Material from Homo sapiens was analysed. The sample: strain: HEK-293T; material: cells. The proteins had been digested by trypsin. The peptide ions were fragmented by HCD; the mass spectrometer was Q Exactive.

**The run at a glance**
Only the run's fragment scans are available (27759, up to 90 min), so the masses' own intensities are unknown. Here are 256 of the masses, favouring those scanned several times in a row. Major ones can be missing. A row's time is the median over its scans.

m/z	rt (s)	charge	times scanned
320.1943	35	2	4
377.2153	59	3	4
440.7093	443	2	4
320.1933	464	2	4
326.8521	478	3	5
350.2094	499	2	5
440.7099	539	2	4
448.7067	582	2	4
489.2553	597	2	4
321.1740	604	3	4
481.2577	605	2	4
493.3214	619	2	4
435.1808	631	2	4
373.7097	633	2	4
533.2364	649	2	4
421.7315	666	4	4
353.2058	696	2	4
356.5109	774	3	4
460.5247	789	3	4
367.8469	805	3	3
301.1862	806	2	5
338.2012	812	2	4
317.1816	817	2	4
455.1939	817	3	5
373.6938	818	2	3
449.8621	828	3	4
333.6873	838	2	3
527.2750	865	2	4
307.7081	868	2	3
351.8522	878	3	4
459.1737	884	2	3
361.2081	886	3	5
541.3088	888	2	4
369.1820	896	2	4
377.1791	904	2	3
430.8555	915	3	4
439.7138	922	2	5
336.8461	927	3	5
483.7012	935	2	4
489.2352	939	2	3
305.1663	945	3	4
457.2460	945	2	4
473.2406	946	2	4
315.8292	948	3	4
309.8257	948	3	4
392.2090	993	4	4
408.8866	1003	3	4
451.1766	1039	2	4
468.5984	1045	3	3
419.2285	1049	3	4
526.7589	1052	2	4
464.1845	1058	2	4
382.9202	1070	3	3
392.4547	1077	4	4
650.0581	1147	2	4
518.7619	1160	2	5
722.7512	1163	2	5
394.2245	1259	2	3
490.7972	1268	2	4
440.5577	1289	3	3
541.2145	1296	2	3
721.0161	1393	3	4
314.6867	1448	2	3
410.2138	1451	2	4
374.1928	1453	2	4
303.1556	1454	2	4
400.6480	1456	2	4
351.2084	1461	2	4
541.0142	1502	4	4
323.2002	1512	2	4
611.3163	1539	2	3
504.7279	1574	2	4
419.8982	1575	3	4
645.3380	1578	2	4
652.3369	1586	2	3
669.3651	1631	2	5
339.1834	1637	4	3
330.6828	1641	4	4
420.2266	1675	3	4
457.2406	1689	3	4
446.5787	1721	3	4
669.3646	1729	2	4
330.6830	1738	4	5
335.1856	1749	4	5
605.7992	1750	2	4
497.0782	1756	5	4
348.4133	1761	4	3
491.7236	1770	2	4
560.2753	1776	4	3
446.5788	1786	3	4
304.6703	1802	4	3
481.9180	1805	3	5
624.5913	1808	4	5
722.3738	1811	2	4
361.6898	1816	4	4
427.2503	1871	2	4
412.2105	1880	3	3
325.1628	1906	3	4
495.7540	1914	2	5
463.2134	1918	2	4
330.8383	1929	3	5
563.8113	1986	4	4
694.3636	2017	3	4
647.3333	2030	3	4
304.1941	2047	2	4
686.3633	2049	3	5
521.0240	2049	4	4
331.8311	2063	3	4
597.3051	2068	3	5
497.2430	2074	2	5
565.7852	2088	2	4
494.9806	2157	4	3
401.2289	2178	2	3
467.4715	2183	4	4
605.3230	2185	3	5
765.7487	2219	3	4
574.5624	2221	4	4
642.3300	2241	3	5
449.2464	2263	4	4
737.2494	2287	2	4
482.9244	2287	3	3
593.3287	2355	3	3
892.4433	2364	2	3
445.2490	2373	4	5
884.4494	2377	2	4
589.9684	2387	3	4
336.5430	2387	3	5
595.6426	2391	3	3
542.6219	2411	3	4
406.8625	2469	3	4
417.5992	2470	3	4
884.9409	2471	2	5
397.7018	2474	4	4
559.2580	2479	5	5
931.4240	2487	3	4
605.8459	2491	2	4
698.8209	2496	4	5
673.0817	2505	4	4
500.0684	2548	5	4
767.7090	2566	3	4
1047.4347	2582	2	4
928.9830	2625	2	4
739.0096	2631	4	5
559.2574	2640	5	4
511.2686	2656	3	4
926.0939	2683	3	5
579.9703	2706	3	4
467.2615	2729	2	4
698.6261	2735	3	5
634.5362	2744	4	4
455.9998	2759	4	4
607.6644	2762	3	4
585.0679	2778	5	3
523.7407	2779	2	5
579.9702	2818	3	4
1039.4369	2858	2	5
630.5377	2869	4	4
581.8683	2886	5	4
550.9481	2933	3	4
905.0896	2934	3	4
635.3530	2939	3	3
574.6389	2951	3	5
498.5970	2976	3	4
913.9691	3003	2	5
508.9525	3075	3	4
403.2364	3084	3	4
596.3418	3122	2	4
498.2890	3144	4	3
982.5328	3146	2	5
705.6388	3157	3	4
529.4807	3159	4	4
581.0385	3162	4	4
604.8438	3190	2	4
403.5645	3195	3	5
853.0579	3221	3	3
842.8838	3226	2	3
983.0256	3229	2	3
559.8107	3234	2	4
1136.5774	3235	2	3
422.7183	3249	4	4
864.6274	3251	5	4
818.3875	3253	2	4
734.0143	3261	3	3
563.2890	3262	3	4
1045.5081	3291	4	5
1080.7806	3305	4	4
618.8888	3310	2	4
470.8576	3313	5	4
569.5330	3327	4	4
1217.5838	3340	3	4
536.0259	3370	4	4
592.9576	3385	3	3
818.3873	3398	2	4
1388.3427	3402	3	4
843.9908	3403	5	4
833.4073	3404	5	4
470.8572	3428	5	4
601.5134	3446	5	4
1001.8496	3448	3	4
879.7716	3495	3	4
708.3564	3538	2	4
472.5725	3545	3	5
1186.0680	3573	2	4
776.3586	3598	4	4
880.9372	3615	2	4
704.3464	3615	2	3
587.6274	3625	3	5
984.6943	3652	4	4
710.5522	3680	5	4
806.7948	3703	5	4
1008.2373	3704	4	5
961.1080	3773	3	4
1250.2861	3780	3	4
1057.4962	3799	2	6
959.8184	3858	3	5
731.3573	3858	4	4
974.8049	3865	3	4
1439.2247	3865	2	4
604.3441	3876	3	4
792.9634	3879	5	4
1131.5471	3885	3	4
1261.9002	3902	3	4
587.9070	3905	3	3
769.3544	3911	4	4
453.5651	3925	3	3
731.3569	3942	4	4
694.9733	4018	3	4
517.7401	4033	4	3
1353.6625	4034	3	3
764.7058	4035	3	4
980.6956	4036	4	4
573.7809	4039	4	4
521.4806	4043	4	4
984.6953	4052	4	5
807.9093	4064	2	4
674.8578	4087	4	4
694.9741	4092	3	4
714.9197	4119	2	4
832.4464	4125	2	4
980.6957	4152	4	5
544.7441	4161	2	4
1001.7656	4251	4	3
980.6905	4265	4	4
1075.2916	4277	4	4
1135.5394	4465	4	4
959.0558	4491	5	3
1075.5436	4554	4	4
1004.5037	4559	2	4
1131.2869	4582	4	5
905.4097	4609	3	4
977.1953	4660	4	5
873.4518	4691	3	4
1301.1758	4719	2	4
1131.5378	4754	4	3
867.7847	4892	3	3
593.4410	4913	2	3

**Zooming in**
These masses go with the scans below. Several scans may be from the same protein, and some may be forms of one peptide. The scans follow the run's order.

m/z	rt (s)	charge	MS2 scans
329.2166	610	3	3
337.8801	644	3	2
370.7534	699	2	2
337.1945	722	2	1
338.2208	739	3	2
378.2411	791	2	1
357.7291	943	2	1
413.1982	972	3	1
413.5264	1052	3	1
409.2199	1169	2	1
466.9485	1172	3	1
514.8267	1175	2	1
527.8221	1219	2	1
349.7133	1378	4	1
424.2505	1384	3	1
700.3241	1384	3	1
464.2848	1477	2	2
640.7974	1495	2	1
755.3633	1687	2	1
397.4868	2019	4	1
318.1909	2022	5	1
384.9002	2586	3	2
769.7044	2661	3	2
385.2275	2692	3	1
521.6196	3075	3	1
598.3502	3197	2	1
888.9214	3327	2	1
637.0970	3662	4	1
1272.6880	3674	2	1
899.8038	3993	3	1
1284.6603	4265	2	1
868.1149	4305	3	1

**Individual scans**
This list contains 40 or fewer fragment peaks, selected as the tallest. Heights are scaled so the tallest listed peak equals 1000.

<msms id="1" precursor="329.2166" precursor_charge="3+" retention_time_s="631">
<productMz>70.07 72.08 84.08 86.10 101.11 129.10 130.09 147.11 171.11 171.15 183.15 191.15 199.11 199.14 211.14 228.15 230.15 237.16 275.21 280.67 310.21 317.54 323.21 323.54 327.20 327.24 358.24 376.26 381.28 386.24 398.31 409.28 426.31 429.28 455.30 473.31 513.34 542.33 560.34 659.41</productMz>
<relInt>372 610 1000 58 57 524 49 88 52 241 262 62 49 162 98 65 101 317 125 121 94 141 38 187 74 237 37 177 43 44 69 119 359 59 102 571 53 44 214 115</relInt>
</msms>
Explained peaks: y1 +K 147.11, y2 +K 275.21, y3 +T 376.26, y4 +P 473.31, y4++ 237.16, y5 +S 560.34, y5++ 280.67, y6 +V 659.41, y8++ +VV 429.28, b3 +KVV 327.24, b4 +V 426.31, b5 +S 513.34, y1-H2O 129.10, y1-NH3 130.09, y3-H2O 358.24, y4-H2O 455.30, y4-H2O++ 228.15, y5-H2O 542.33, b2-NH3 211.14, b3-NH3 310.21, b4-NH3 409.28, a1 101.11, a4 398.31, parent-H2O+++ 323.21, parent-NH3+++ 323.54, internal PT-CO 171.11, internal VV-CO 171.15, internal PT 199.11, internal VV 199.14, internal TK 230.15, internal PTK 327.20, imm(P) 70.07, imm(V) 72.08, imm(K-NH3) 84.08
Candidate: KVVVSPTKK (probable)

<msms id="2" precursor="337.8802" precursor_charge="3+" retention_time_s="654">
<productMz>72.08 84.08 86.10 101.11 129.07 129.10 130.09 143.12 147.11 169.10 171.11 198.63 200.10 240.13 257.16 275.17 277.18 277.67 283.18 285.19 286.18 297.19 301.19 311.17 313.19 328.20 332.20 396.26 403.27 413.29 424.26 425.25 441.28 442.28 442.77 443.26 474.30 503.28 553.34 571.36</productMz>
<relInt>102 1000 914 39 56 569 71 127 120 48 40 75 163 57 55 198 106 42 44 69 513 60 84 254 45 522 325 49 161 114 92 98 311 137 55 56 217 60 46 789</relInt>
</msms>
Explained peaks: y1 +K 147.11, y3 +GA 275.17, y4 +K 403.27, y5 +A 474.30, y6 +P 571.36, y6++ 286.18, y10++ 442.28, b3 +KGA 257.16, b4 +A 328.20, b5 +I 441.28, y1-H2O 129.10, y1-NH3 130.09, b2-NH3 169.10, b3-NH3 240.13, b4-NH3 311.17, b5-NH3 424.26, a1 101.11, a5 413.29, parent-NH3+++ 332.20, internal GA 129.07, internal GAA 200.10, internal PAK 297.19, internal GAAI 313.19, internal PAKGA 425.25, imm(K-NH3) 84.08, imm(L/I) 86.10
Candidate: KGAAIPAKGAK (probable)

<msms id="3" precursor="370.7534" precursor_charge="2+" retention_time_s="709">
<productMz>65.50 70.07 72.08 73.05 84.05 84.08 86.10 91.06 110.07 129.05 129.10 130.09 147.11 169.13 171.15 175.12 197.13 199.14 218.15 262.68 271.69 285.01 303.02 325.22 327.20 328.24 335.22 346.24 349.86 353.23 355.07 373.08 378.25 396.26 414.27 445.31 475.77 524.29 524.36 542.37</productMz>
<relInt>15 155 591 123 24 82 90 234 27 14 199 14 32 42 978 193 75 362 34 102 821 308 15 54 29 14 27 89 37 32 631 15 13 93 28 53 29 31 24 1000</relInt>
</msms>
Explained peaks: y1 +K 147.11, y2 +A 218.15, y3 +K 346.24, y4 +V 445.31, y5 +P 542.37, y5++ 271.69, b2 +VV 199.14, y1-H2O 129.10, y1-NH3 130.09, a2 171.15, internal VP-CO 169.13, internal VP 197.13, internal PVK 325.22, internal PVKA 396.26, imm(P) 70.07, imm(V) 72.08, imm(K-NH3) 84.08
Candidate: VVPVKAK (probable)

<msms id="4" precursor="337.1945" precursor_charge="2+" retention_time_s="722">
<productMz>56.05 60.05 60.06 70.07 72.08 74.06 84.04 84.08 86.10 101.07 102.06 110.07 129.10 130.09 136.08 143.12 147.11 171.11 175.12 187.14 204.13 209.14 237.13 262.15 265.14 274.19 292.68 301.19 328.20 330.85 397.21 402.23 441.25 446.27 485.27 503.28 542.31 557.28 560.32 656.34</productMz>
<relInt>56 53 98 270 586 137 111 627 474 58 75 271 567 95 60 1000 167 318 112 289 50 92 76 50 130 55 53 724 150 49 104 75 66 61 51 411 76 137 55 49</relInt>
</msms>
Explained peaks: y1 +K 147.11, y2 +G 204.13, y3 +P 301.19, y4 +T 402.23, y5 +T 503.28, b2 +AV 171.11, y1-H2O 129.10, y1-NH3 130.09, y5-H2O 485.27, y6-H2O++ 292.68, a2 143.12, parent-H2O++ 328.20, imm(P) 70.07, imm(V) 72.08, imm(T) 74.06, imm(K-NH3) 84.08
Candidate: AVTTPGK (probable)

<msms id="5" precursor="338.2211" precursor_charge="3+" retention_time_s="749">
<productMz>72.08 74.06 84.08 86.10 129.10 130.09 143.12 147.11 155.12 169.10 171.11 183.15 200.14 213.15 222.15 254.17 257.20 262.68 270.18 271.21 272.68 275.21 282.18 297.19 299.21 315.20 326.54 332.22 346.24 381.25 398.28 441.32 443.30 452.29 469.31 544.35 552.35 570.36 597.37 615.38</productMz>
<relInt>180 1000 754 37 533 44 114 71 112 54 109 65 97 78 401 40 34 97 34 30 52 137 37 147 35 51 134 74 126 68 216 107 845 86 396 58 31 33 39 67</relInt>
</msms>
Explained peaks: y1 +K 147.11, y1++ 74.06, y2 +K 275.21, y3 +A 346.24, y4 +P 443.30, y4++ 222.15, y5 +T 544.35, y5++ 272.68, y6 +A 615.38, b3 +KVA 299.21, b4 +V 398.28, b5 +A 469.31, b6 +T 570.36, y1-H2O 129.10, y1-NH3 130.09, y2-H2O 257.20, y6-H2O 597.37, b3-NH3 282.18, b4-NH3 381.25, b5-NH3 452.29, b6-H2O 552.35, a3 271.21, a5 441.32, parent-H2O+++ 332.22, internal VA-CO 143.12, internal PA 169.10, internal VA 171.11, internal AK 200.14, internal VAV 270.18, internal PAK 297.19, imm(V) 72.08, imm(K-NH3) 84.08
Candidate: KVAVATPAKK (secure)

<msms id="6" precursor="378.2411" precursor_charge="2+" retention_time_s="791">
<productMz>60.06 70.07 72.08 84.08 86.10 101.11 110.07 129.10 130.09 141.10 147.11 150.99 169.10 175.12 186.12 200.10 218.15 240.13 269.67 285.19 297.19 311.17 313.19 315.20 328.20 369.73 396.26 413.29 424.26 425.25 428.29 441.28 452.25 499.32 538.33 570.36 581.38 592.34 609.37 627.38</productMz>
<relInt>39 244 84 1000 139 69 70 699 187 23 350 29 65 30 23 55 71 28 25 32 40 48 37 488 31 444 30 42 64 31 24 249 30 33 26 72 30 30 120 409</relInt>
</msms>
Compared with scan 2, the neutral mass is about 256.15 Da lighter. The peaks in common include scan 2's b4, b5 and y1. Shifted by that mass: scan 2's y5 to 218.15 (y2 here), y6 to 315.20 (y3 here).
Explained peaks: y1 +K 147.11, y2 +A 218.15, y3 +P 315.20, y4 +I 428.29, y5 +A 499.32, y6 +A 570.36, y7 +G 627.38, b2 +KG 186.12, b4 +AA 328.20, b5 +I 441.28, b6 +P 538.33, b6++ 269.67, b7 +A 609.37, y1-H2O 129.10, y1-NH3 130.09, y3-H2O 297.19, b2-NH3 169.10, b3-NH3 240.13, b4-NH3 311.17, b5-NH3 424.26, b7-NH3 592.34, a1 101.11, a5 413.29, a7 581.38, parent-NH3++ 369.73, internal GAA 200.10, internal GAAI 313.19, imm(P) 70.07, imm(K-NH3) 84.08, imm(L/I) 86.10
Candidate: KGAAIPAK (secure)

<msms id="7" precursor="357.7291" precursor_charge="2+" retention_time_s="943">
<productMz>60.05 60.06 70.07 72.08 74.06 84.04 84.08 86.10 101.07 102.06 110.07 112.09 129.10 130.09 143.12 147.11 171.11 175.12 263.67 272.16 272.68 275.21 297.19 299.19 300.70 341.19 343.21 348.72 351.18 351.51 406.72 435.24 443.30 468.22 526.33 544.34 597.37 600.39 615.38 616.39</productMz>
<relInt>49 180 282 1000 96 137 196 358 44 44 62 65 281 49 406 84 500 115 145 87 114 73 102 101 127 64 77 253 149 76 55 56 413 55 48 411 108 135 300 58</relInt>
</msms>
Relative to scan 5, this peptide measures about 298.20 Da lighter. Shared peaks include scan 5's y1, y2, y4, y5, y5++ and y6. Moved by the same mass: scan 5's b5 to 171.11 (b2 here), b6 to 272.16 (b3 here).
Explained peaks: y1 +K 147.11, y2 +K 275.21, y4 +PA 443.30, y5 +T 544.34, y5++ 272.68, y6 +A 615.38, b2 +VA 171.11, b3 +T 272.16, y1-H2O 129.10, y1-NH3 130.09, y5-H2O 526.33, y5-H2O++ 263.67, y6-H2O 597.37, y6-H2O++ 299.19, a2 143.12, parent-H2O++ 348.72, internal PAK 297.19, imm(P) 70.07, imm(V) 72.08, imm(T) 74.06, imm(K-NH3) 84.08
Candidate: VATPAKK (secure)

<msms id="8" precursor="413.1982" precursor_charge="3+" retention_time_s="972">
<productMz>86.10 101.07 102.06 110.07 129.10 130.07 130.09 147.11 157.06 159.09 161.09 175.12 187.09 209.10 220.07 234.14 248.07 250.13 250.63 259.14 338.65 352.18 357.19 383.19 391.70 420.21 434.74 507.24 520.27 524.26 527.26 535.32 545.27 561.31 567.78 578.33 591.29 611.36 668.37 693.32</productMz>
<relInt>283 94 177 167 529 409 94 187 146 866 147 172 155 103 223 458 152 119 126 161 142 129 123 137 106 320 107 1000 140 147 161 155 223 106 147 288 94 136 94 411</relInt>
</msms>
Explained peaks: y1 +K 147.11, y2 +S 234.14, y4 +GE 420.21, y5 +S 507.24, y6 +W 693.32, b4 357.19, b6 +ST 545.27, y1-H2O 129.10, y1-NH3 130.09, y6-NH3++ 338.65, b6-H2O 527.26, imm(E) 102.06, imm(W) 159.09
Candidate: GGKNSTWSGESK (secure)

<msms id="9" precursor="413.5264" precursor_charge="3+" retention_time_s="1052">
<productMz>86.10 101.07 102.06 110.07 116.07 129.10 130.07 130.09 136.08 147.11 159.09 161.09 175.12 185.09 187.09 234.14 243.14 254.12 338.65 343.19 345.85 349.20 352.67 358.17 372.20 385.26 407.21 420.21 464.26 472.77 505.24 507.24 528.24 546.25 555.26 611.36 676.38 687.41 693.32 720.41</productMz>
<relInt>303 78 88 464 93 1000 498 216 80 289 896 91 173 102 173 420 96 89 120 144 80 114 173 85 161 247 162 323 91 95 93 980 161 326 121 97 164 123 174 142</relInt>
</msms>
Against scan 8, the neutral mass is about 0.98 Da heavier. Shared peaks include scan 8's y1, y2, y4, y5 and y6. Moved by the same mass: that scan's b4 to 358.17, b6 to 546.25.
Explained peaks: y1 +K 147.11, y2 +S 234.14, y4 +GE 420.21, y5 +S 507.24, y5++ 254.12, y6 +W 693.32, b3 +GGK 243.14, b4 +N[Deamidated] 358.17, b6 +ST 546.25, y1-H2O 129.10, y1-NH3 130.09, y6-NH3++ 338.65, b6-H2O 528.24, imm(E) 102.06, imm(W) 159.09
Candidate: GGKN[Deamidated]STWSGESK (secure)

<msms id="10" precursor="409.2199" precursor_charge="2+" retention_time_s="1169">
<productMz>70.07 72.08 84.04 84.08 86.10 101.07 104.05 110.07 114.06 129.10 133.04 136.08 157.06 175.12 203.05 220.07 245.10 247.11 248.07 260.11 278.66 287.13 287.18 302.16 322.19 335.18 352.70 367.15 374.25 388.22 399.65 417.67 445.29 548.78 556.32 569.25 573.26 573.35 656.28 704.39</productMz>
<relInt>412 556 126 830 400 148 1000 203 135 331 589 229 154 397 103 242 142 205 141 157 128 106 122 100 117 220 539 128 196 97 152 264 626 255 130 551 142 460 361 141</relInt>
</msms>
Explained peaks: y1 +R 175.12, y3 +AK 374.25, y4 +A 445.29, y5 +Q 573.35, y5++ 287.18, y6 +M 704.39, y6++ 352.70, b1 +[Acetyl]-A 114.06, b2 +M 245.10, y5-NH3 556.32, y5-NH3++ 278.66, imm(Q-NH3) 84.04, imm(K-NH3) 84.08, imm(Q) 101.07, imm(M) 104.05
Candidate: [Acetyl]-AMQAAKR (secure)

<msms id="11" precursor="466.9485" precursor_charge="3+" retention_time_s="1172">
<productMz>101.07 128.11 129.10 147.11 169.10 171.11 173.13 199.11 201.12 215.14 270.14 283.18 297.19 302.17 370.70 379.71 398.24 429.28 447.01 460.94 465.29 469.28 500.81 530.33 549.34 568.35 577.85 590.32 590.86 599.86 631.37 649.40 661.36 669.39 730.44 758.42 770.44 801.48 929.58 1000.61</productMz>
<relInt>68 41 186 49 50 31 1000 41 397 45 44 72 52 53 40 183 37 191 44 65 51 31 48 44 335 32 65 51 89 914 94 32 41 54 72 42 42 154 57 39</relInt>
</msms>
Explained peaks: y1 +K 147.11, y4 +PGK 429.28, y4++ 215.14, y5 +T 530.33, y6 +T 631.37, y7 +V 730.44, y8 +A 801.48, y9 +K 929.58, y9++ 465.29, y10 +A 1000.61, y10++ 500.81, y11++ +P 549.34, y12++ +T 599.86, y13++ +V 649.40, b2 +TV 201.12, b3 +T 302.17, b7 669.39, y1-H2O 129.10, y12-H2O++ 590.86, a2 173.13, parent-H2O+++ 460.94, internal PA 169.10, internal AV 171.11, internal TP 199.11, internal TPA 270.14, internal PGK 283.18, internal PAK 297.19, internal TPAK 398.24, internal PAKAVT 568.35
Candidate: TVTPAKAVTTPGKK (secure)

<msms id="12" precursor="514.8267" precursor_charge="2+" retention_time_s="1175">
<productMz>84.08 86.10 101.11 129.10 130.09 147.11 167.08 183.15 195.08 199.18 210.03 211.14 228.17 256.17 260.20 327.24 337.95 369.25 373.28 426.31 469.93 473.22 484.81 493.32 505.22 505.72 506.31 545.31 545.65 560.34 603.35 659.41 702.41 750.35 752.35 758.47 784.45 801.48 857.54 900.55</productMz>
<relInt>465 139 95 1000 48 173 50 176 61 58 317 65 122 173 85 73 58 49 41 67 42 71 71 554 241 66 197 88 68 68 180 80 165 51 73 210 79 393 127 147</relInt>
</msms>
Against scan 1, this peptide measures about 43.01 Da heavier. Recurring here: that scan's b3, b4 and y1. Shifted by that mass: scan 1's y5 to 603.35, y6 to 702.41.
Explained peaks: y1 +K 147.11, y5 603.35, y6 +V 702.41, y7 +V 801.48, y8 +V 900.55, b2 +KV 228.17, b3 +V 327.24, b4 +V 426.31, y1-H2O 129.10, y1-NH3 130.09, y7-NH3 784.45, b2-NH3 211.14, a1 101.11, parent-NH3++ 506.31, imm(K-NH3) 84.08
Candidate: KVVVSPTK[Carbamyl]K (probable)

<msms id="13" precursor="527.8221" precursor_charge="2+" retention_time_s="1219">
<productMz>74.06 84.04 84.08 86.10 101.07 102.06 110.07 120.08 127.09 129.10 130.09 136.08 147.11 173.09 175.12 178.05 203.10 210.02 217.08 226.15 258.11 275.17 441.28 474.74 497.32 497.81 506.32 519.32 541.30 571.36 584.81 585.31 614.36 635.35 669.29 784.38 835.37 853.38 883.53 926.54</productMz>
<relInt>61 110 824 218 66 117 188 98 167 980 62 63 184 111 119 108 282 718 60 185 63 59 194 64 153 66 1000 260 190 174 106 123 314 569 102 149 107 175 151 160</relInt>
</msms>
Explained peaks: y1 +K 147.11, y3 +GA 275.17, y6 +PAK[Carbamyl] 614.36, y10 926.54, b5 441.28, y1-H2O 129.10, y1-NH3 130.09, imm(K-NH3) 84.08, imm(L/I) 86.10
Candidate: KGAAIPAK[Carbamyl]GAK (uncertain)

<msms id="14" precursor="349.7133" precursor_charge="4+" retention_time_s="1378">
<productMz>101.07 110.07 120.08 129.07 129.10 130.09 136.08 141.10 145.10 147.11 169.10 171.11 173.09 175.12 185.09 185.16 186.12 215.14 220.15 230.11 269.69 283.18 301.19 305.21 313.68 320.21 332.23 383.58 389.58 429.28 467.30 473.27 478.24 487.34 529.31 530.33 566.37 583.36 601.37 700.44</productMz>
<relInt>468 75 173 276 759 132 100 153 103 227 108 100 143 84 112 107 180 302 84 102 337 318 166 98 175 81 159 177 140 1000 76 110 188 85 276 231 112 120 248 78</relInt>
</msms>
Explained peaks: y1 +K 147.11, y3 +GK 332.23, y4 +P 429.28, y4++ 215.14, y5 +T 530.33, y6 +A 601.37, y6++ 301.19, y7 +V 700.44, y12+++ 389.58, b2 +GA 129.07, b3 +T 230.11, y1-H2O 129.10, y1-NH3 130.09, y6-H2O 583.36, a2 101.07, internal AT-CO 145.10, internal VA 171.11, internal AT 173.09, internal GK 186.12, internal PGK 283.18, internal PGKALV 566.37
Candidate: GATPGKALVATPGKK (secure)

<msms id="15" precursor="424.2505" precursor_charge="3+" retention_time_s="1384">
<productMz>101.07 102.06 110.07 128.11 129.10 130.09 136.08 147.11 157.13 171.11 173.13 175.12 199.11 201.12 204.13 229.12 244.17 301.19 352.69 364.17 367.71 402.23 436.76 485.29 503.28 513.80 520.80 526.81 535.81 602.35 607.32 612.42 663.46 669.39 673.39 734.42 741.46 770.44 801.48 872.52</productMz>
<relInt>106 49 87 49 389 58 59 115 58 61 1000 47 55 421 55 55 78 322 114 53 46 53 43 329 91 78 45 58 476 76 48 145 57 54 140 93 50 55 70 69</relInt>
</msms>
Relative to scan 11, this peptide measures about 128.09 Da lighter. Recurring here: that scan's b2, b7 and y1. Moved by the same mass: scan 11's y4 to 301.19 (y3 here), y5 to 402.23 (y4 here), y6 to 503.28 (y5 here), y7 to 602.35 (y6 here), y8 to 673.39 (y7 here).
Explained peaks: y1 +K 147.11, y2 +G 204.13, y3 +P 301.19, y4 +T 402.23, y5 +T 503.28, y6 +V 602.35, y7 +A 673.39, y8 +K 801.48, y9 +A 872.52, y9++ 436.76, y10++ +P 485.29, y11++ +T 535.81, b2 +TV 201.12, b7 669.39, y1-H2O 129.10, y1-NH3 130.09, y11-H2O++ 526.81, a2 173.13, internal AV 171.11, internal TP 199.11
Candidate: TVTPAKAVTTPGK (secure)

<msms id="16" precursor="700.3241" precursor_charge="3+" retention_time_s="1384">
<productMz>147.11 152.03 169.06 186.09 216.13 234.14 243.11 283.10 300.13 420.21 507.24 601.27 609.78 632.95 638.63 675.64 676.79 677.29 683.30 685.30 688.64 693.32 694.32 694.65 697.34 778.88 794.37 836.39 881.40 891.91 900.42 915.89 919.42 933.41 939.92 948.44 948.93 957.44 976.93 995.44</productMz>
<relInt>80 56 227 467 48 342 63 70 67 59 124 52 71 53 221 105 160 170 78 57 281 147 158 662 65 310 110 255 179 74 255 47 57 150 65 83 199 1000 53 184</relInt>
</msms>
Relative to scan 8, the neutral mass is about 861.38 Da heavier. Shared peaks include scan 8's y1, y2, y4, y5 and y6.
Explained peaks: y1 +K 147.11, y2 +S 234.14, y4 +GE 420.21, y5 +S 507.24, y6 +W 693.32, y7 +T 794.37, y8 +S 881.40, y9 +N 995.44, y13++ 697.34, y14++ +Y 778.88, y15++ +D 836.39, y16++ +Q 900.42, y17++ +N 957.44, y17+++ 638.63, b2 +GQ 186.09, b3 +N 300.13, b11++ 609.78, b17++ 933.41, b18++ +S 976.93, y2-H2O 216.13, y16-NH3++ 891.91, y17-H2O++ 948.44, y17-NH3++ 948.93, b2-NH3 169.06, b3-NH3 283.10, b11-NH3++ 601.27, parent-H2O+++ 694.32, parent-NH3+++ 694.65, internal QN 243.11
Candidate: GQNQDYRGGKNSTWSGESK (secure)

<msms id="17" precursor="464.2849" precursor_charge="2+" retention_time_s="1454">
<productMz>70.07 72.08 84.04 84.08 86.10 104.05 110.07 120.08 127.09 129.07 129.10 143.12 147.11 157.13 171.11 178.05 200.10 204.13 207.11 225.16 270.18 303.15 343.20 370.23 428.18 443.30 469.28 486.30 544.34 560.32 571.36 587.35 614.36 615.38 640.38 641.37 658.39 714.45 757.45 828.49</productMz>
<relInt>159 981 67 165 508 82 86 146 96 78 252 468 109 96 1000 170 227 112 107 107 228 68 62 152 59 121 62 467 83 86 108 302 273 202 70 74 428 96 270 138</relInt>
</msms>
Relative to scan 7, this peptide measures about 213.11 Da heavier. Shared peaks include that scan's b2 and y1. Shifted by that mass: that scan's y5 to 757.45 (y7 here), y6 to 828.49 (y8 here).
Explained peaks: y1 +K 147.11, y4 +PAK[Carbamyl] 486.30, y5 +T 587.35, y6 +A 658.39, y7 +V 757.45, y8 +A 828.49, b2 +VA 171.11, b3 +V 270.18, y1-H2O 129.10, y4-NH3 469.28, y6-H2O 640.38, y6-NH3 641.37, y7-H2O++ 370.23, a2 143.12, internal AVAT 343.20, imm(P) 70.07, imm(V) 72.08, imm(K-NH3) 84.08
Candidate: VAVATPAK[Carbamyl]K (probable)

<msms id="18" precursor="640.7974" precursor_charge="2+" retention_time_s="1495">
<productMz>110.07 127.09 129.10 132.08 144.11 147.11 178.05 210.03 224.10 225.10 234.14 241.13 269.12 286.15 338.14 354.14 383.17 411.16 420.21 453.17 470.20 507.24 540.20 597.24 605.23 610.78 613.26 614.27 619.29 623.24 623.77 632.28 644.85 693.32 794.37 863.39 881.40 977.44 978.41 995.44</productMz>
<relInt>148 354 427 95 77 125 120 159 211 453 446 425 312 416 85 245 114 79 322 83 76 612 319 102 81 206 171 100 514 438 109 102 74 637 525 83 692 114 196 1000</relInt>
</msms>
Relative to scan 8, the neutral mass is about 43.01 Da heavier. The peaks in common include scan 8's y1, y2, y4, y5 and y6.
Explained peaks: y1 +K 147.11, y2 +S 234.14, y4 +GE 420.21, y5 +S 507.24, y6 +W 693.32, y7 +T 794.37, y8 +S 881.40, y9 +N 995.44, b3 +GGK[Carbamyl] 286.15, y1-H2O 129.10, y8-H2O 863.39, y9-H2O 977.44, y9-NH3 978.41, b3-NH3 269.12, b4-NH3 383.17, b5-NH3 470.20, parent-NH3++ 632.28
Candidate: GGK[Carbamyl]NSTWSGESK (favoured); or [Carbamyl]-GGKNSTWSGESK (outside chance)

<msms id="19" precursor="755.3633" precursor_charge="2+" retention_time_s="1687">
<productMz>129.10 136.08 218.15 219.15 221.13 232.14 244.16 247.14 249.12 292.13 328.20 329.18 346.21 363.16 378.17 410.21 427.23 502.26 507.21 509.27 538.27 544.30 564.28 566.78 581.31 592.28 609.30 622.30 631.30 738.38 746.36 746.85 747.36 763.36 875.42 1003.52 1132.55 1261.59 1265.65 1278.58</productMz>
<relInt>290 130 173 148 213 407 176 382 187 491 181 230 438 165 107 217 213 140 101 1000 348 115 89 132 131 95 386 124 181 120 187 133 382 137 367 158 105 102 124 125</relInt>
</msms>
Explained peaks: y2 +GR 232.14, y7 747.36, y8 +Q 875.42, y9 +K 1003.52, y9++ 502.26, y10 +E 1132.55, y10++ 566.78, y11++ +E 631.30, b2 +TF 249.12, b3 +E 378.17, b4 +E 507.21, b6 +KQ 763.36, b11 1278.58, y11-H2O++ 622.30, a2 221.13, parent-H2O++ 746.36, parent-NH3++ 746.85
Candidate: TFEEKQGTEIDGR (secure)

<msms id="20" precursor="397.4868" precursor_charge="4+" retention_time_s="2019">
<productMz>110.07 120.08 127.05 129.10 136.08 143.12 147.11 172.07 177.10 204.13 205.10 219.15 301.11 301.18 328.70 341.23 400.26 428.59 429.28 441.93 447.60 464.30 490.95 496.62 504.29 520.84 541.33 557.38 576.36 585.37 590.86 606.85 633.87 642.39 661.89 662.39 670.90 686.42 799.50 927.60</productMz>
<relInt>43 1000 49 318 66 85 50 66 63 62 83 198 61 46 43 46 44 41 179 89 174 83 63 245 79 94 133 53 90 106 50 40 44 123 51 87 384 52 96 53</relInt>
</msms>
Explained peaks: y1 +K 147.11, y2 +G 204.13, y4 +PK 429.28, y5 +K 557.38, y6 +E 686.42, y7 +L 799.50, y7++ 400.26, y8 +K 927.60, y8++ 464.30, y9++ +I 520.84, y10++ +E 585.37, y11++ +N 642.39, y11+++ 428.59, y12++ +G 670.90, y12+++ 447.60, y13+++ +F 496.62, y1-H2O 129.10, y10-H2O++ 576.36, y11-NH3++ 633.87, y12-H2O++ 661.89, y12-NH3++ 662.39, a2 219.15, internal GN 172.07, internal FG-CO 177.10, internal FG 205.10, internal GNE 301.11, imm(F) 120.08
Candidate: VFGNEIKLEKPKGK (secure)

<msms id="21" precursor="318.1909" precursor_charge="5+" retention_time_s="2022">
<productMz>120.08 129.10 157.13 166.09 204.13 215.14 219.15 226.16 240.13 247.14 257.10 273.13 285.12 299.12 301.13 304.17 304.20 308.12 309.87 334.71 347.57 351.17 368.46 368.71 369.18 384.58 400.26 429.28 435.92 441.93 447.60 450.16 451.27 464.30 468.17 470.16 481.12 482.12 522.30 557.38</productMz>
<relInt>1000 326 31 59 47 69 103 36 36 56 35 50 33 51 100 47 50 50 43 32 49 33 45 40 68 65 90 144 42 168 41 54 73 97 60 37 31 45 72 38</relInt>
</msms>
Same neutral mass as scan 20, at another charge and at about the same time. Shared peaks include scan 20's y2, y4, y5, y7++, y8++ and y12+++.
Explained peaks: y2 +GK 204.13, y4 +PK 429.28, y5 +K 557.38, y7++ +LE 400.26, y8++ +K 464.30, y8+++ 309.87, y9+++ +I 347.57, y12+++ +GNE 447.60, b2 +VF 247.14, b3 +G 304.17, y1-H2O 129.10, y6-H2O++ 334.71, a2 219.15, internal KP 226.16, imm(F) 120.08
Candidate: VFGNEIKLEKPKGK (secure)

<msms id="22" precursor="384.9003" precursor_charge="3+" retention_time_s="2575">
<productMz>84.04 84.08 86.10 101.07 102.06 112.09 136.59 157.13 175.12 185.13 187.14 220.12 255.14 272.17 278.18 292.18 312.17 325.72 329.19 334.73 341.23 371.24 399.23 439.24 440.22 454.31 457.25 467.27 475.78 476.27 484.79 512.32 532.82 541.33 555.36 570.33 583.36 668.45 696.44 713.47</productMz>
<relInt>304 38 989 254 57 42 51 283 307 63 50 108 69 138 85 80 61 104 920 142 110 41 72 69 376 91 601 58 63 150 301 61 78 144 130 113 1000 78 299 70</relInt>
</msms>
Explained peaks: y1 +R 175.12, y2 +P 272.17, y2++ 136.59, y3 +G 329.19, y4 +Q 457.25, y5 +L 570.33, y8++ +RLE 484.79, y9++ +I 541.33, b2 +AI 185.13, b3 +R 341.23, b4 +L 454.31, b5 +E 583.36, b5++ 292.18, b6 +L 696.44, y2-NH3 255.14, y3-NH3 312.17, y4-H2O 439.24, y4-NH3 440.22, y8-H2O++ 475.78, y8-NH3++ 476.27, y9-NH3++ 532.82, a2 157.13, a5 555.36, a6 668.45, internal RLE 399.23, internal IRLE 512.32, imm(E-H2O) 84.04, imm(L/I) 86.10, imm(Q) 101.07, imm(E) 102.06, imm(R-NH3) 112.09
Candidate: AIRLELQGPR (secure)

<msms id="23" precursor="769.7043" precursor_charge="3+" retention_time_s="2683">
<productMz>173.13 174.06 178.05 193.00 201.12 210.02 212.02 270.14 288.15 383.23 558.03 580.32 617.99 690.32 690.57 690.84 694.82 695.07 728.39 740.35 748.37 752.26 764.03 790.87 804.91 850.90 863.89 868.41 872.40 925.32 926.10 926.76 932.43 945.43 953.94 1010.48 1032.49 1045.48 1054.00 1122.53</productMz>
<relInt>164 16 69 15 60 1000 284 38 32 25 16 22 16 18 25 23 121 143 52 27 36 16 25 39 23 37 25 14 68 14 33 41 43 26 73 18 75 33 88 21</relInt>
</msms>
Explained peaks: y5 580.32, y10 1122.53, y13++ +GEK[Carbamyl] 740.35, y14++ +T 790.87, y15++ +Y 872.40, y16++ +Y 953.94, y17++ +L 1010.48, y18++ +S 1054.00, b2 +SI 201.12, b3 +S 288.15, y15-NH3++ 863.89, y16-NH3++ 945.43, y18-NH3++ 1045.48, b3-H2O 270.14, b4-H2O 383.23, a2 173.13, parent-NH3+++ 764.03
Candidate: SISLYYTGEK[Carbamyl]GQNQDYRGGK (outside chance)

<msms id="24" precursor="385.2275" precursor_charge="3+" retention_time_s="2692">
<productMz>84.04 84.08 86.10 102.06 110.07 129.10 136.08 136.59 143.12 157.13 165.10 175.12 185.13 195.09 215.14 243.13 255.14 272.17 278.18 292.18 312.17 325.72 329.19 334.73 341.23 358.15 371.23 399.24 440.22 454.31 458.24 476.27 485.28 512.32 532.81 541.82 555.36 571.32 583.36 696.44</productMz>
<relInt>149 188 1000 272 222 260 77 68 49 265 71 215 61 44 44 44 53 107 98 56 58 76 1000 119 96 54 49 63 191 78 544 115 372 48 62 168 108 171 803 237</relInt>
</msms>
Relative to scan 22, this peptide measures about 0.98 Da heavier. The peaks in common include scan 22's b4, b5, b5++, b6, y1, y2, y2++ and y3. Moved by the same mass, divided by the ion's charge: that scan's y4 to 458.24, y5 to 571.32, y8++ to 485.28, y9++ to 541.82.
Explained peaks: y1 +R 175.12, y2 +P 272.17, y2++ 136.59, y3 +G 329.19, y3++ 165.10, y4 +Q[Deamidated] 458.24, y5 +L 571.32, y8++ +RLE 485.28, y9++ +I 541.82, b2 +AI 185.13, b3 +R 341.23, b4 +L 454.31, b5 +E 583.36, b5++ 292.18, b6 +L 696.44, y2-NH3 255.14, y3-NH3 312.17, y4-H2O 440.22, y8-H2O++ 476.27, y9-H2O++ 532.81, a2 157.13, a5 555.36, internal LE-CO 215.14, internal LE 243.13, internal RLE 399.24, internal IRLE 512.32, imm(E-H2O) 84.04, imm(L/I) 86.10, imm(E) 102.06
Candidate: AIRLELQ[Deamidated]GPR (secure)

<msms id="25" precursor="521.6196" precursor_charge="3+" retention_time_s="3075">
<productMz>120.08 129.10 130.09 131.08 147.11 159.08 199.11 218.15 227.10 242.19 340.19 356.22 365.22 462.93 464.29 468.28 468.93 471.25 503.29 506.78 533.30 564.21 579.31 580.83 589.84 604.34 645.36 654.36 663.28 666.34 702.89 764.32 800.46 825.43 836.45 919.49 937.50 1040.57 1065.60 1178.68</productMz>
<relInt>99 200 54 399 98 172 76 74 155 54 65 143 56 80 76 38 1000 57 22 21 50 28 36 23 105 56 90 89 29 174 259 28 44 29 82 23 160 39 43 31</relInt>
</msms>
Explained peaks: y1 +K 147.11, y2 +A 218.15, y3 +F 365.22, y4 +V 464.29, y5 +D 579.31, y6 +S 666.34, y8 +GI 836.45, y9 +T 937.50, y10 +K 1065.60, y10++ 533.30, y11 +L 1178.68, y11++ 589.84, y12++ +E 654.36, y13++ +P 702.89, y13+++ 468.93, b2 +SA 159.08, y1-H2O 129.10, y1-NH3 130.09, y9-H2O 919.49, y12-H2O++ 645.36, a2 131.08, internal PE-CO 199.11, internal PE 227.10, internal LK 242.19, internal PEL 340.19, internal PELK 468.28, imm(F) 120.08
Candidate: SAPELKTGISDVFAK (secure)

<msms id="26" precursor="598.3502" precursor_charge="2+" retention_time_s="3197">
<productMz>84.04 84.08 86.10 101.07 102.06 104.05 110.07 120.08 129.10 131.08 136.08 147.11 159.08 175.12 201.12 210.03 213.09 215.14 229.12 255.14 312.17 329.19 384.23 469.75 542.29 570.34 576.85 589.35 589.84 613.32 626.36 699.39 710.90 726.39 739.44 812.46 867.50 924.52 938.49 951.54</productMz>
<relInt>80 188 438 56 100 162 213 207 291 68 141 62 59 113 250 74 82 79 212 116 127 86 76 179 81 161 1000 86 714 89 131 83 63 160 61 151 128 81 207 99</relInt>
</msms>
Compared with scan 22, the neutral mass is about 43.01 Da heavier. Shared peaks include scan 22's y1, y3 and y5. Shifted by that mass: that scan's b3 to 384.23, b5 to 626.36, b6 to 739.44.
Explained peaks: y1 +R 175.12, y3 +GP 329.19, y5 +LQ 570.34, y7 +LE 812.46, b3 +[Carbamyl]-AIR 384.23, b5 +LE 626.36, b6 +L 739.44, b7 +Q 867.50, b8 +G 924.52, y2-NH3 255.14, y3-NH3 312.17, y8-NH3 951.54, parent-H2O++ 589.35, parent-NH3++ 589.84, imm(E-H2O) 84.04, imm(L/I) 86.10, imm(Q) 101.07, imm(E) 102.06
Candidate: [Carbamyl]-AIRLELQGPR (favoured)

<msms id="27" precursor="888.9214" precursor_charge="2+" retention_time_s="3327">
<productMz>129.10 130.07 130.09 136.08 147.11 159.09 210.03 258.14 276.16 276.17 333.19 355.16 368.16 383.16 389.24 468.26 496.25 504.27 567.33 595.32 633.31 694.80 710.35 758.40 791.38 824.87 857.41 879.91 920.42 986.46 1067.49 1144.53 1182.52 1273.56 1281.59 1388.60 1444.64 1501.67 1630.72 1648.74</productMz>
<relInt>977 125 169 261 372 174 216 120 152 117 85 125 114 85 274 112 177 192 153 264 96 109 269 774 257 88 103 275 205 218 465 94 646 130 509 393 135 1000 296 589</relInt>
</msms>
Explained peaks: y1 +K 147.11, y2 +E 276.16, y3 +L 389.24, y4 +D 504.27, y5 +E 633.31, y7 +SA 791.38, y8 +E 920.42, y9 +F 1067.49, y10 +D 1182.52, y11 +V 1281.59, y12 +Y 1444.64, y14 +FG 1648.74, y14++ 824.87, b2 +KF 276.17, b3 +G 333.19, b4 +Y 496.25, b5 +V 595.32, b6 +D 710.35, b7 +F 857.41, b8 +E 986.46, b10 +SA 1144.53, b11 +E 1273.56, b12 +D 1388.60, b12++ 694.80, b13 +L 1501.67, b14 +E 1630.72, y1-H2O 129.10, y1-NH3 130.09, y2-H2O 258.14, a4 468.26, a5 567.33, parent-H2O++ 879.91, internal FGY 368.16, imm(Y) 136.08
Candidate: KFGYVDFESAEDLEK (secure)

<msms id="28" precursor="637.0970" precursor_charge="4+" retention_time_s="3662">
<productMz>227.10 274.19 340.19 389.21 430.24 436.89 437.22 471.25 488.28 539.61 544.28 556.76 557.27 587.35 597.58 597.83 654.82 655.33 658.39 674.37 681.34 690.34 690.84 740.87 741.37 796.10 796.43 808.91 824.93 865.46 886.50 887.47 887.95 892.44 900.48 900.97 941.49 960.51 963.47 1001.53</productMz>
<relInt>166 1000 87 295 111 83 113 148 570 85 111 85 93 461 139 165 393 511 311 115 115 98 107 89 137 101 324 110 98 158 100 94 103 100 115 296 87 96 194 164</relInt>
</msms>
Explained peaks: y2 +VR 274.19, y3 +D 389.21, y4 +V 488.28, y5 +V 587.35, y6 +A 658.39, y8 +DL 886.50, y9 +N[Deamidated] 1001.53, y12++ +FAK 674.37, y15++ +SDV 824.93, y18++ +TGI 960.51, y22+++ 796.43, y22++++ 597.58, b17++ 887.95, y4-NH3 471.25, y17-H2O++ 900.97, internal PE 227.10, internal PEL 340.19, y22++++ isotope 597.83
Candidate: SAPELKTGISDVFAKN[Deamidated]DLAVVDVR (secure)

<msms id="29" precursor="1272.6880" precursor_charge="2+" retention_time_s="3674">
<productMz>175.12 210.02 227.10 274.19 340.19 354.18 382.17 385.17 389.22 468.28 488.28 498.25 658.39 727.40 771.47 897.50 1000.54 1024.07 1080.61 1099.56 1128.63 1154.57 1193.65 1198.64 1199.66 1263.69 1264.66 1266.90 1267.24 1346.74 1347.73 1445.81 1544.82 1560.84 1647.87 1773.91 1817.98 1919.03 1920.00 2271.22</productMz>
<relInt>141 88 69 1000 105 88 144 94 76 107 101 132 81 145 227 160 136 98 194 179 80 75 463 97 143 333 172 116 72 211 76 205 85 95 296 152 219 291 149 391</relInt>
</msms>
Relative to scan 28, this peptide measures about 1.00 Da lighter. Shared peaks include that scan's y2, y3, y4 and y6. Shifted by that mass: scan 28's y9 to 1000.54.
Explained peaks: y1 +R 175.12, y2 +V 274.19, y3 +D 389.22, y4 +V 488.28, y6 +AV 658.39, y7 +L 771.47, y9 +ND 1000.54, y10 +K 1128.63, y11 +A 1199.66, y12 +F 1346.74, y13 +V 1445.81, y14 +D 1560.84, y15 +S 1647.87, y17 +GI 1817.98, y18 +T 1919.03, y19++ +K 1024.07, y20++ +L 1080.61, y22++ +PE 1193.65, b4 385.17, b5 +L 498.25, b7 +KT 727.40, b9 +GI 897.50, b11 +SD 1099.56, b12 +V 1198.64, b15 +FAK 1544.82, b17 +ND 1773.91, b22 2271.22, parent-H2O++ 1263.69, internal PE 227.10, internal PEL 340.19, internal PELK 468.28
Candidate: SAPELKTGISDVFAKNDLAVVDVR (secure)

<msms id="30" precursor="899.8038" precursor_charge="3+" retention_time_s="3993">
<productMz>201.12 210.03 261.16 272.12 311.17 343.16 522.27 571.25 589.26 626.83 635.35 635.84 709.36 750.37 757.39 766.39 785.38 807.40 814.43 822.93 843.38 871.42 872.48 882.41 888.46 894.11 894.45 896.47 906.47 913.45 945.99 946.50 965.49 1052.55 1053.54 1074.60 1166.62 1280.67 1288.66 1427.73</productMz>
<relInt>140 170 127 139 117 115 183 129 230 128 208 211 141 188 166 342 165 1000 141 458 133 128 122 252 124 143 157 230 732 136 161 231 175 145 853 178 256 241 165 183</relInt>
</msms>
Explained peaks: y2 +NK 261.16, y4 +NF 522.27, y5 +L 635.35, y6 +N[Deamidated] 750.37, y7 +G 807.40, y8 +V 906.47, y9 +F 1053.54, y10 +L 1166.62, y11 +N 1280.67, y12 +F 1427.73, b12++ 635.84, b13++ +F 709.36, b14++ +N 766.39, b15++ +L 822.93, b16++ +F 896.47, b17++ +V 945.99, b12-H2O++ 626.83, b14-H2O++ 757.39, b15-NH3++ 814.43, internal VGN[Deamidated] 272.12, internal N[Deamidated]LN 343.16, b17++ isotope 946.50
Candidate: KQKVEGTEPTTAFNLFVGN[Deamidated]LNFNK (probable)

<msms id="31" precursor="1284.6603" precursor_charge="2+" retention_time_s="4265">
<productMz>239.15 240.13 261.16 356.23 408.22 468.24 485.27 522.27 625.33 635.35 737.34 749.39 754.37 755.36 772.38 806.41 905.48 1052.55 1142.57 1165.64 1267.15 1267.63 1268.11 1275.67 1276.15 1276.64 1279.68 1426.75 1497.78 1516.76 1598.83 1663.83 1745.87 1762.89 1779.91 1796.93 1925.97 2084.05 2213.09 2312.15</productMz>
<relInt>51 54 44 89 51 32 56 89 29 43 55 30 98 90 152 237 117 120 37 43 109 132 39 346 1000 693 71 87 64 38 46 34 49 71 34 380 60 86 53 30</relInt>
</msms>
Against scan 30, this peptide measures about 129.08 Da lighter. Shared peaks include that scan's y2, y4 and y5.
Explained peaks: y2 +NK 261.16, y3 +F 408.22, y4 +N 522.27, y5 +L 635.35, y6 +N 749.39, y7 +G 806.41, y8 +V 905.48, y9 +F 1052.55, y10 +L 1165.64, y11 +N 1279.68, y12 +F 1426.75, y13 +A 1497.78, y14 +T 1598.83, y16 +PT 1796.93, y17 +E 1925.97, y19 +GT 2084.05, y20 +E 2213.09, y21 +V 2312.15, b3 +QKV 356.23, b4 +E 485.27, b7 +GTE 772.38, b11 1142.57, b14 +FNL 1516.76, b15 +F 1663.83, b16 +V 1762.89, y16-NH3 1779.91, b2-H2O 239.15, b2-NH3 240.13, b4-NH3 468.24, b6-H2O 625.33, b7-H2O 754.37, b7-NH3 755.36, b16-NH3 1745.87, parent-NH3++ 1276.15
Candidate: QKVEGTEPTTAFNLFVGNLNFNK (secure)

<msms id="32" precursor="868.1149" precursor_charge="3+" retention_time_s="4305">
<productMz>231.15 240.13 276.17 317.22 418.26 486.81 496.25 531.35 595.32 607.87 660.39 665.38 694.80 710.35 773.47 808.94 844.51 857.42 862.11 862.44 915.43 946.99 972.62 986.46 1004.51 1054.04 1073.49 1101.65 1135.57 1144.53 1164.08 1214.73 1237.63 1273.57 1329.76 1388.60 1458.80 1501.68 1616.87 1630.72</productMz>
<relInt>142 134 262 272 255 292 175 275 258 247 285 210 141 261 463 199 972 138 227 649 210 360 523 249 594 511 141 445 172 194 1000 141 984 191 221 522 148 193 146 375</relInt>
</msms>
Compared with scan 27, the neutral mass is about 825.49 Da heavier. The peaks in common include that scan's b7, b8, b10, b11, b12, b12++, b13 and b14. Moved by the same mass: that scan's y2 to 1101.65 (y10 here), y3 to 1214.73 (y11 here), y4 to 1329.76 (y12 here), y5 to 1458.80 (y13 here), y7 to 1616.87 (y15 here).
Explained peaks: y3 +GLK 317.22, y4 +T 418.26, y5 +L 531.35, y6 +E 660.39, y7 +L 773.47, y8 +A 844.51, y9++ +K 486.81, y10 +E 1101.65, y11 +L 1214.73, y11++ 607.87, y12 +D 1329.76, y12++ 665.38, y13 +E 1458.80, y15 +SA 1616.87, y15++ 808.94, y17++ +FE 946.99, y18++ +D 1004.51, y19++ +V 1054.04, y20++ +Y 1135.57, y21++ +G 1164.08, y22++ +F 1237.63, b2 +KF 276.17, b4 +GY 496.25, b5 +V 595.32, b6 +D 710.35, b7 +F 857.42, b8 +E 986.46, b9 +S 1073.49, b10 +A 1144.53, b11 +E 1273.57, b12 +D 1388.60, b12++ 694.80, b13 +L 1501.68, b14 +E 1630.72, b16++ +KA 915.43, parent-H2O+++ 862.11, parent-NH3+++ 862.44
Candidate: KFGYVDFESAEDLEKALELTGLK (secure)

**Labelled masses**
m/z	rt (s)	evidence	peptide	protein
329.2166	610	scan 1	KVVVSPTKK	NCL
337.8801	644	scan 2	KGAAIPAKGAK	NCL
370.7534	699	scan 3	VVPVKAK	NCL
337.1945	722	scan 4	AVTTPGK	NCL
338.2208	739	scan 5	KVAVATPAKK	NCL
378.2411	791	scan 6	KGAAIPAK	NCL
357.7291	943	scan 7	VATPAKK	NCL
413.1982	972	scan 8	GGKNSTWSGESK	NCL
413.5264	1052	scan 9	GGKN[Deamidated]STWSGESK	NCL
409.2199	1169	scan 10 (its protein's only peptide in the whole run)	[Acetyl]-AMQAAKR	SF3B6 (rests on one peptide)
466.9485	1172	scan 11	TVTPAKAVTTPGKK	NCL
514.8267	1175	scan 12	KVVVSPTK[Carbamyl]K	NCL
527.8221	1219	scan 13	KGAAIPAK[Carbamyl]GAK (only a guess)	NCL, if the peptide is right
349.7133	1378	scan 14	GATPGKALVATPGKK	NCL
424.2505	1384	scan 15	TVTPAKAVTTPGK	NCL
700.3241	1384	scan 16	GQNQDYRGGKNSTWSGESK	NCL
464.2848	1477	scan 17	VAVATPAK[Carbamyl]K	NCL
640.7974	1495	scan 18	GGK[Carbamyl]NSTWSGESK (site uncertain)	NCL
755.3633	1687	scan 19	TFEEKQGTEIDGR	NCL
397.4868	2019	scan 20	VFGNEIKLEKPKGK	NCL
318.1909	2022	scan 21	VFGNEIKLEKPKGK	NCL
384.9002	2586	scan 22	AIRLELQGPR	NCL
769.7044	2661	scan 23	SISLYYTGEK[Carbamyl]GQNQDYRGGK (only a guess)	NCL, if the peptide is right
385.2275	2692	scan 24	AIRLELQ[Deamidated]GPR	NCL
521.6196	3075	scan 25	SAPELKTGISDVFAK	NCL
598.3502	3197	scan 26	[Carbamyl]-AIRLELQGPR (uncertain)	NCL, if the peptide is right
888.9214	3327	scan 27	KFGYVDFESAEDLEK	NCL
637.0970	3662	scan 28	SAPELKTGISDVFAKN[Deamidated]DLAVVDVR	NCL
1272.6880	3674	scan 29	SAPELKTGISDVFAKNDLAVVDVR	NCL
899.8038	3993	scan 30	KQKVEGTEPTTAFNLFVGN[Deamidated]LNFNK	NCL
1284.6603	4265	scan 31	QKVEGTEPTTAFNLFVGNLNFNK	NCL
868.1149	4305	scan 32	KFGYVDFESAEDLEKALELTGLK	NCL

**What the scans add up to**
- Scans 1, 2, 3, 4, 5, 6, 7, 8, 9, 11, 12, 14, 15, 16, 17, 18, 19, 20, 21, 22, 24, 25, 27, 28, 29, 30, 31 and 32: 22 peptides of Nucleolin (NCL, P19338). These scans cover residues 63-80, 97-135, 224-230, 295-342, 348-384, 445-457, 468-486 and 552-561 of its 710 residues. Scans 13, 23 and 26 may belong here too.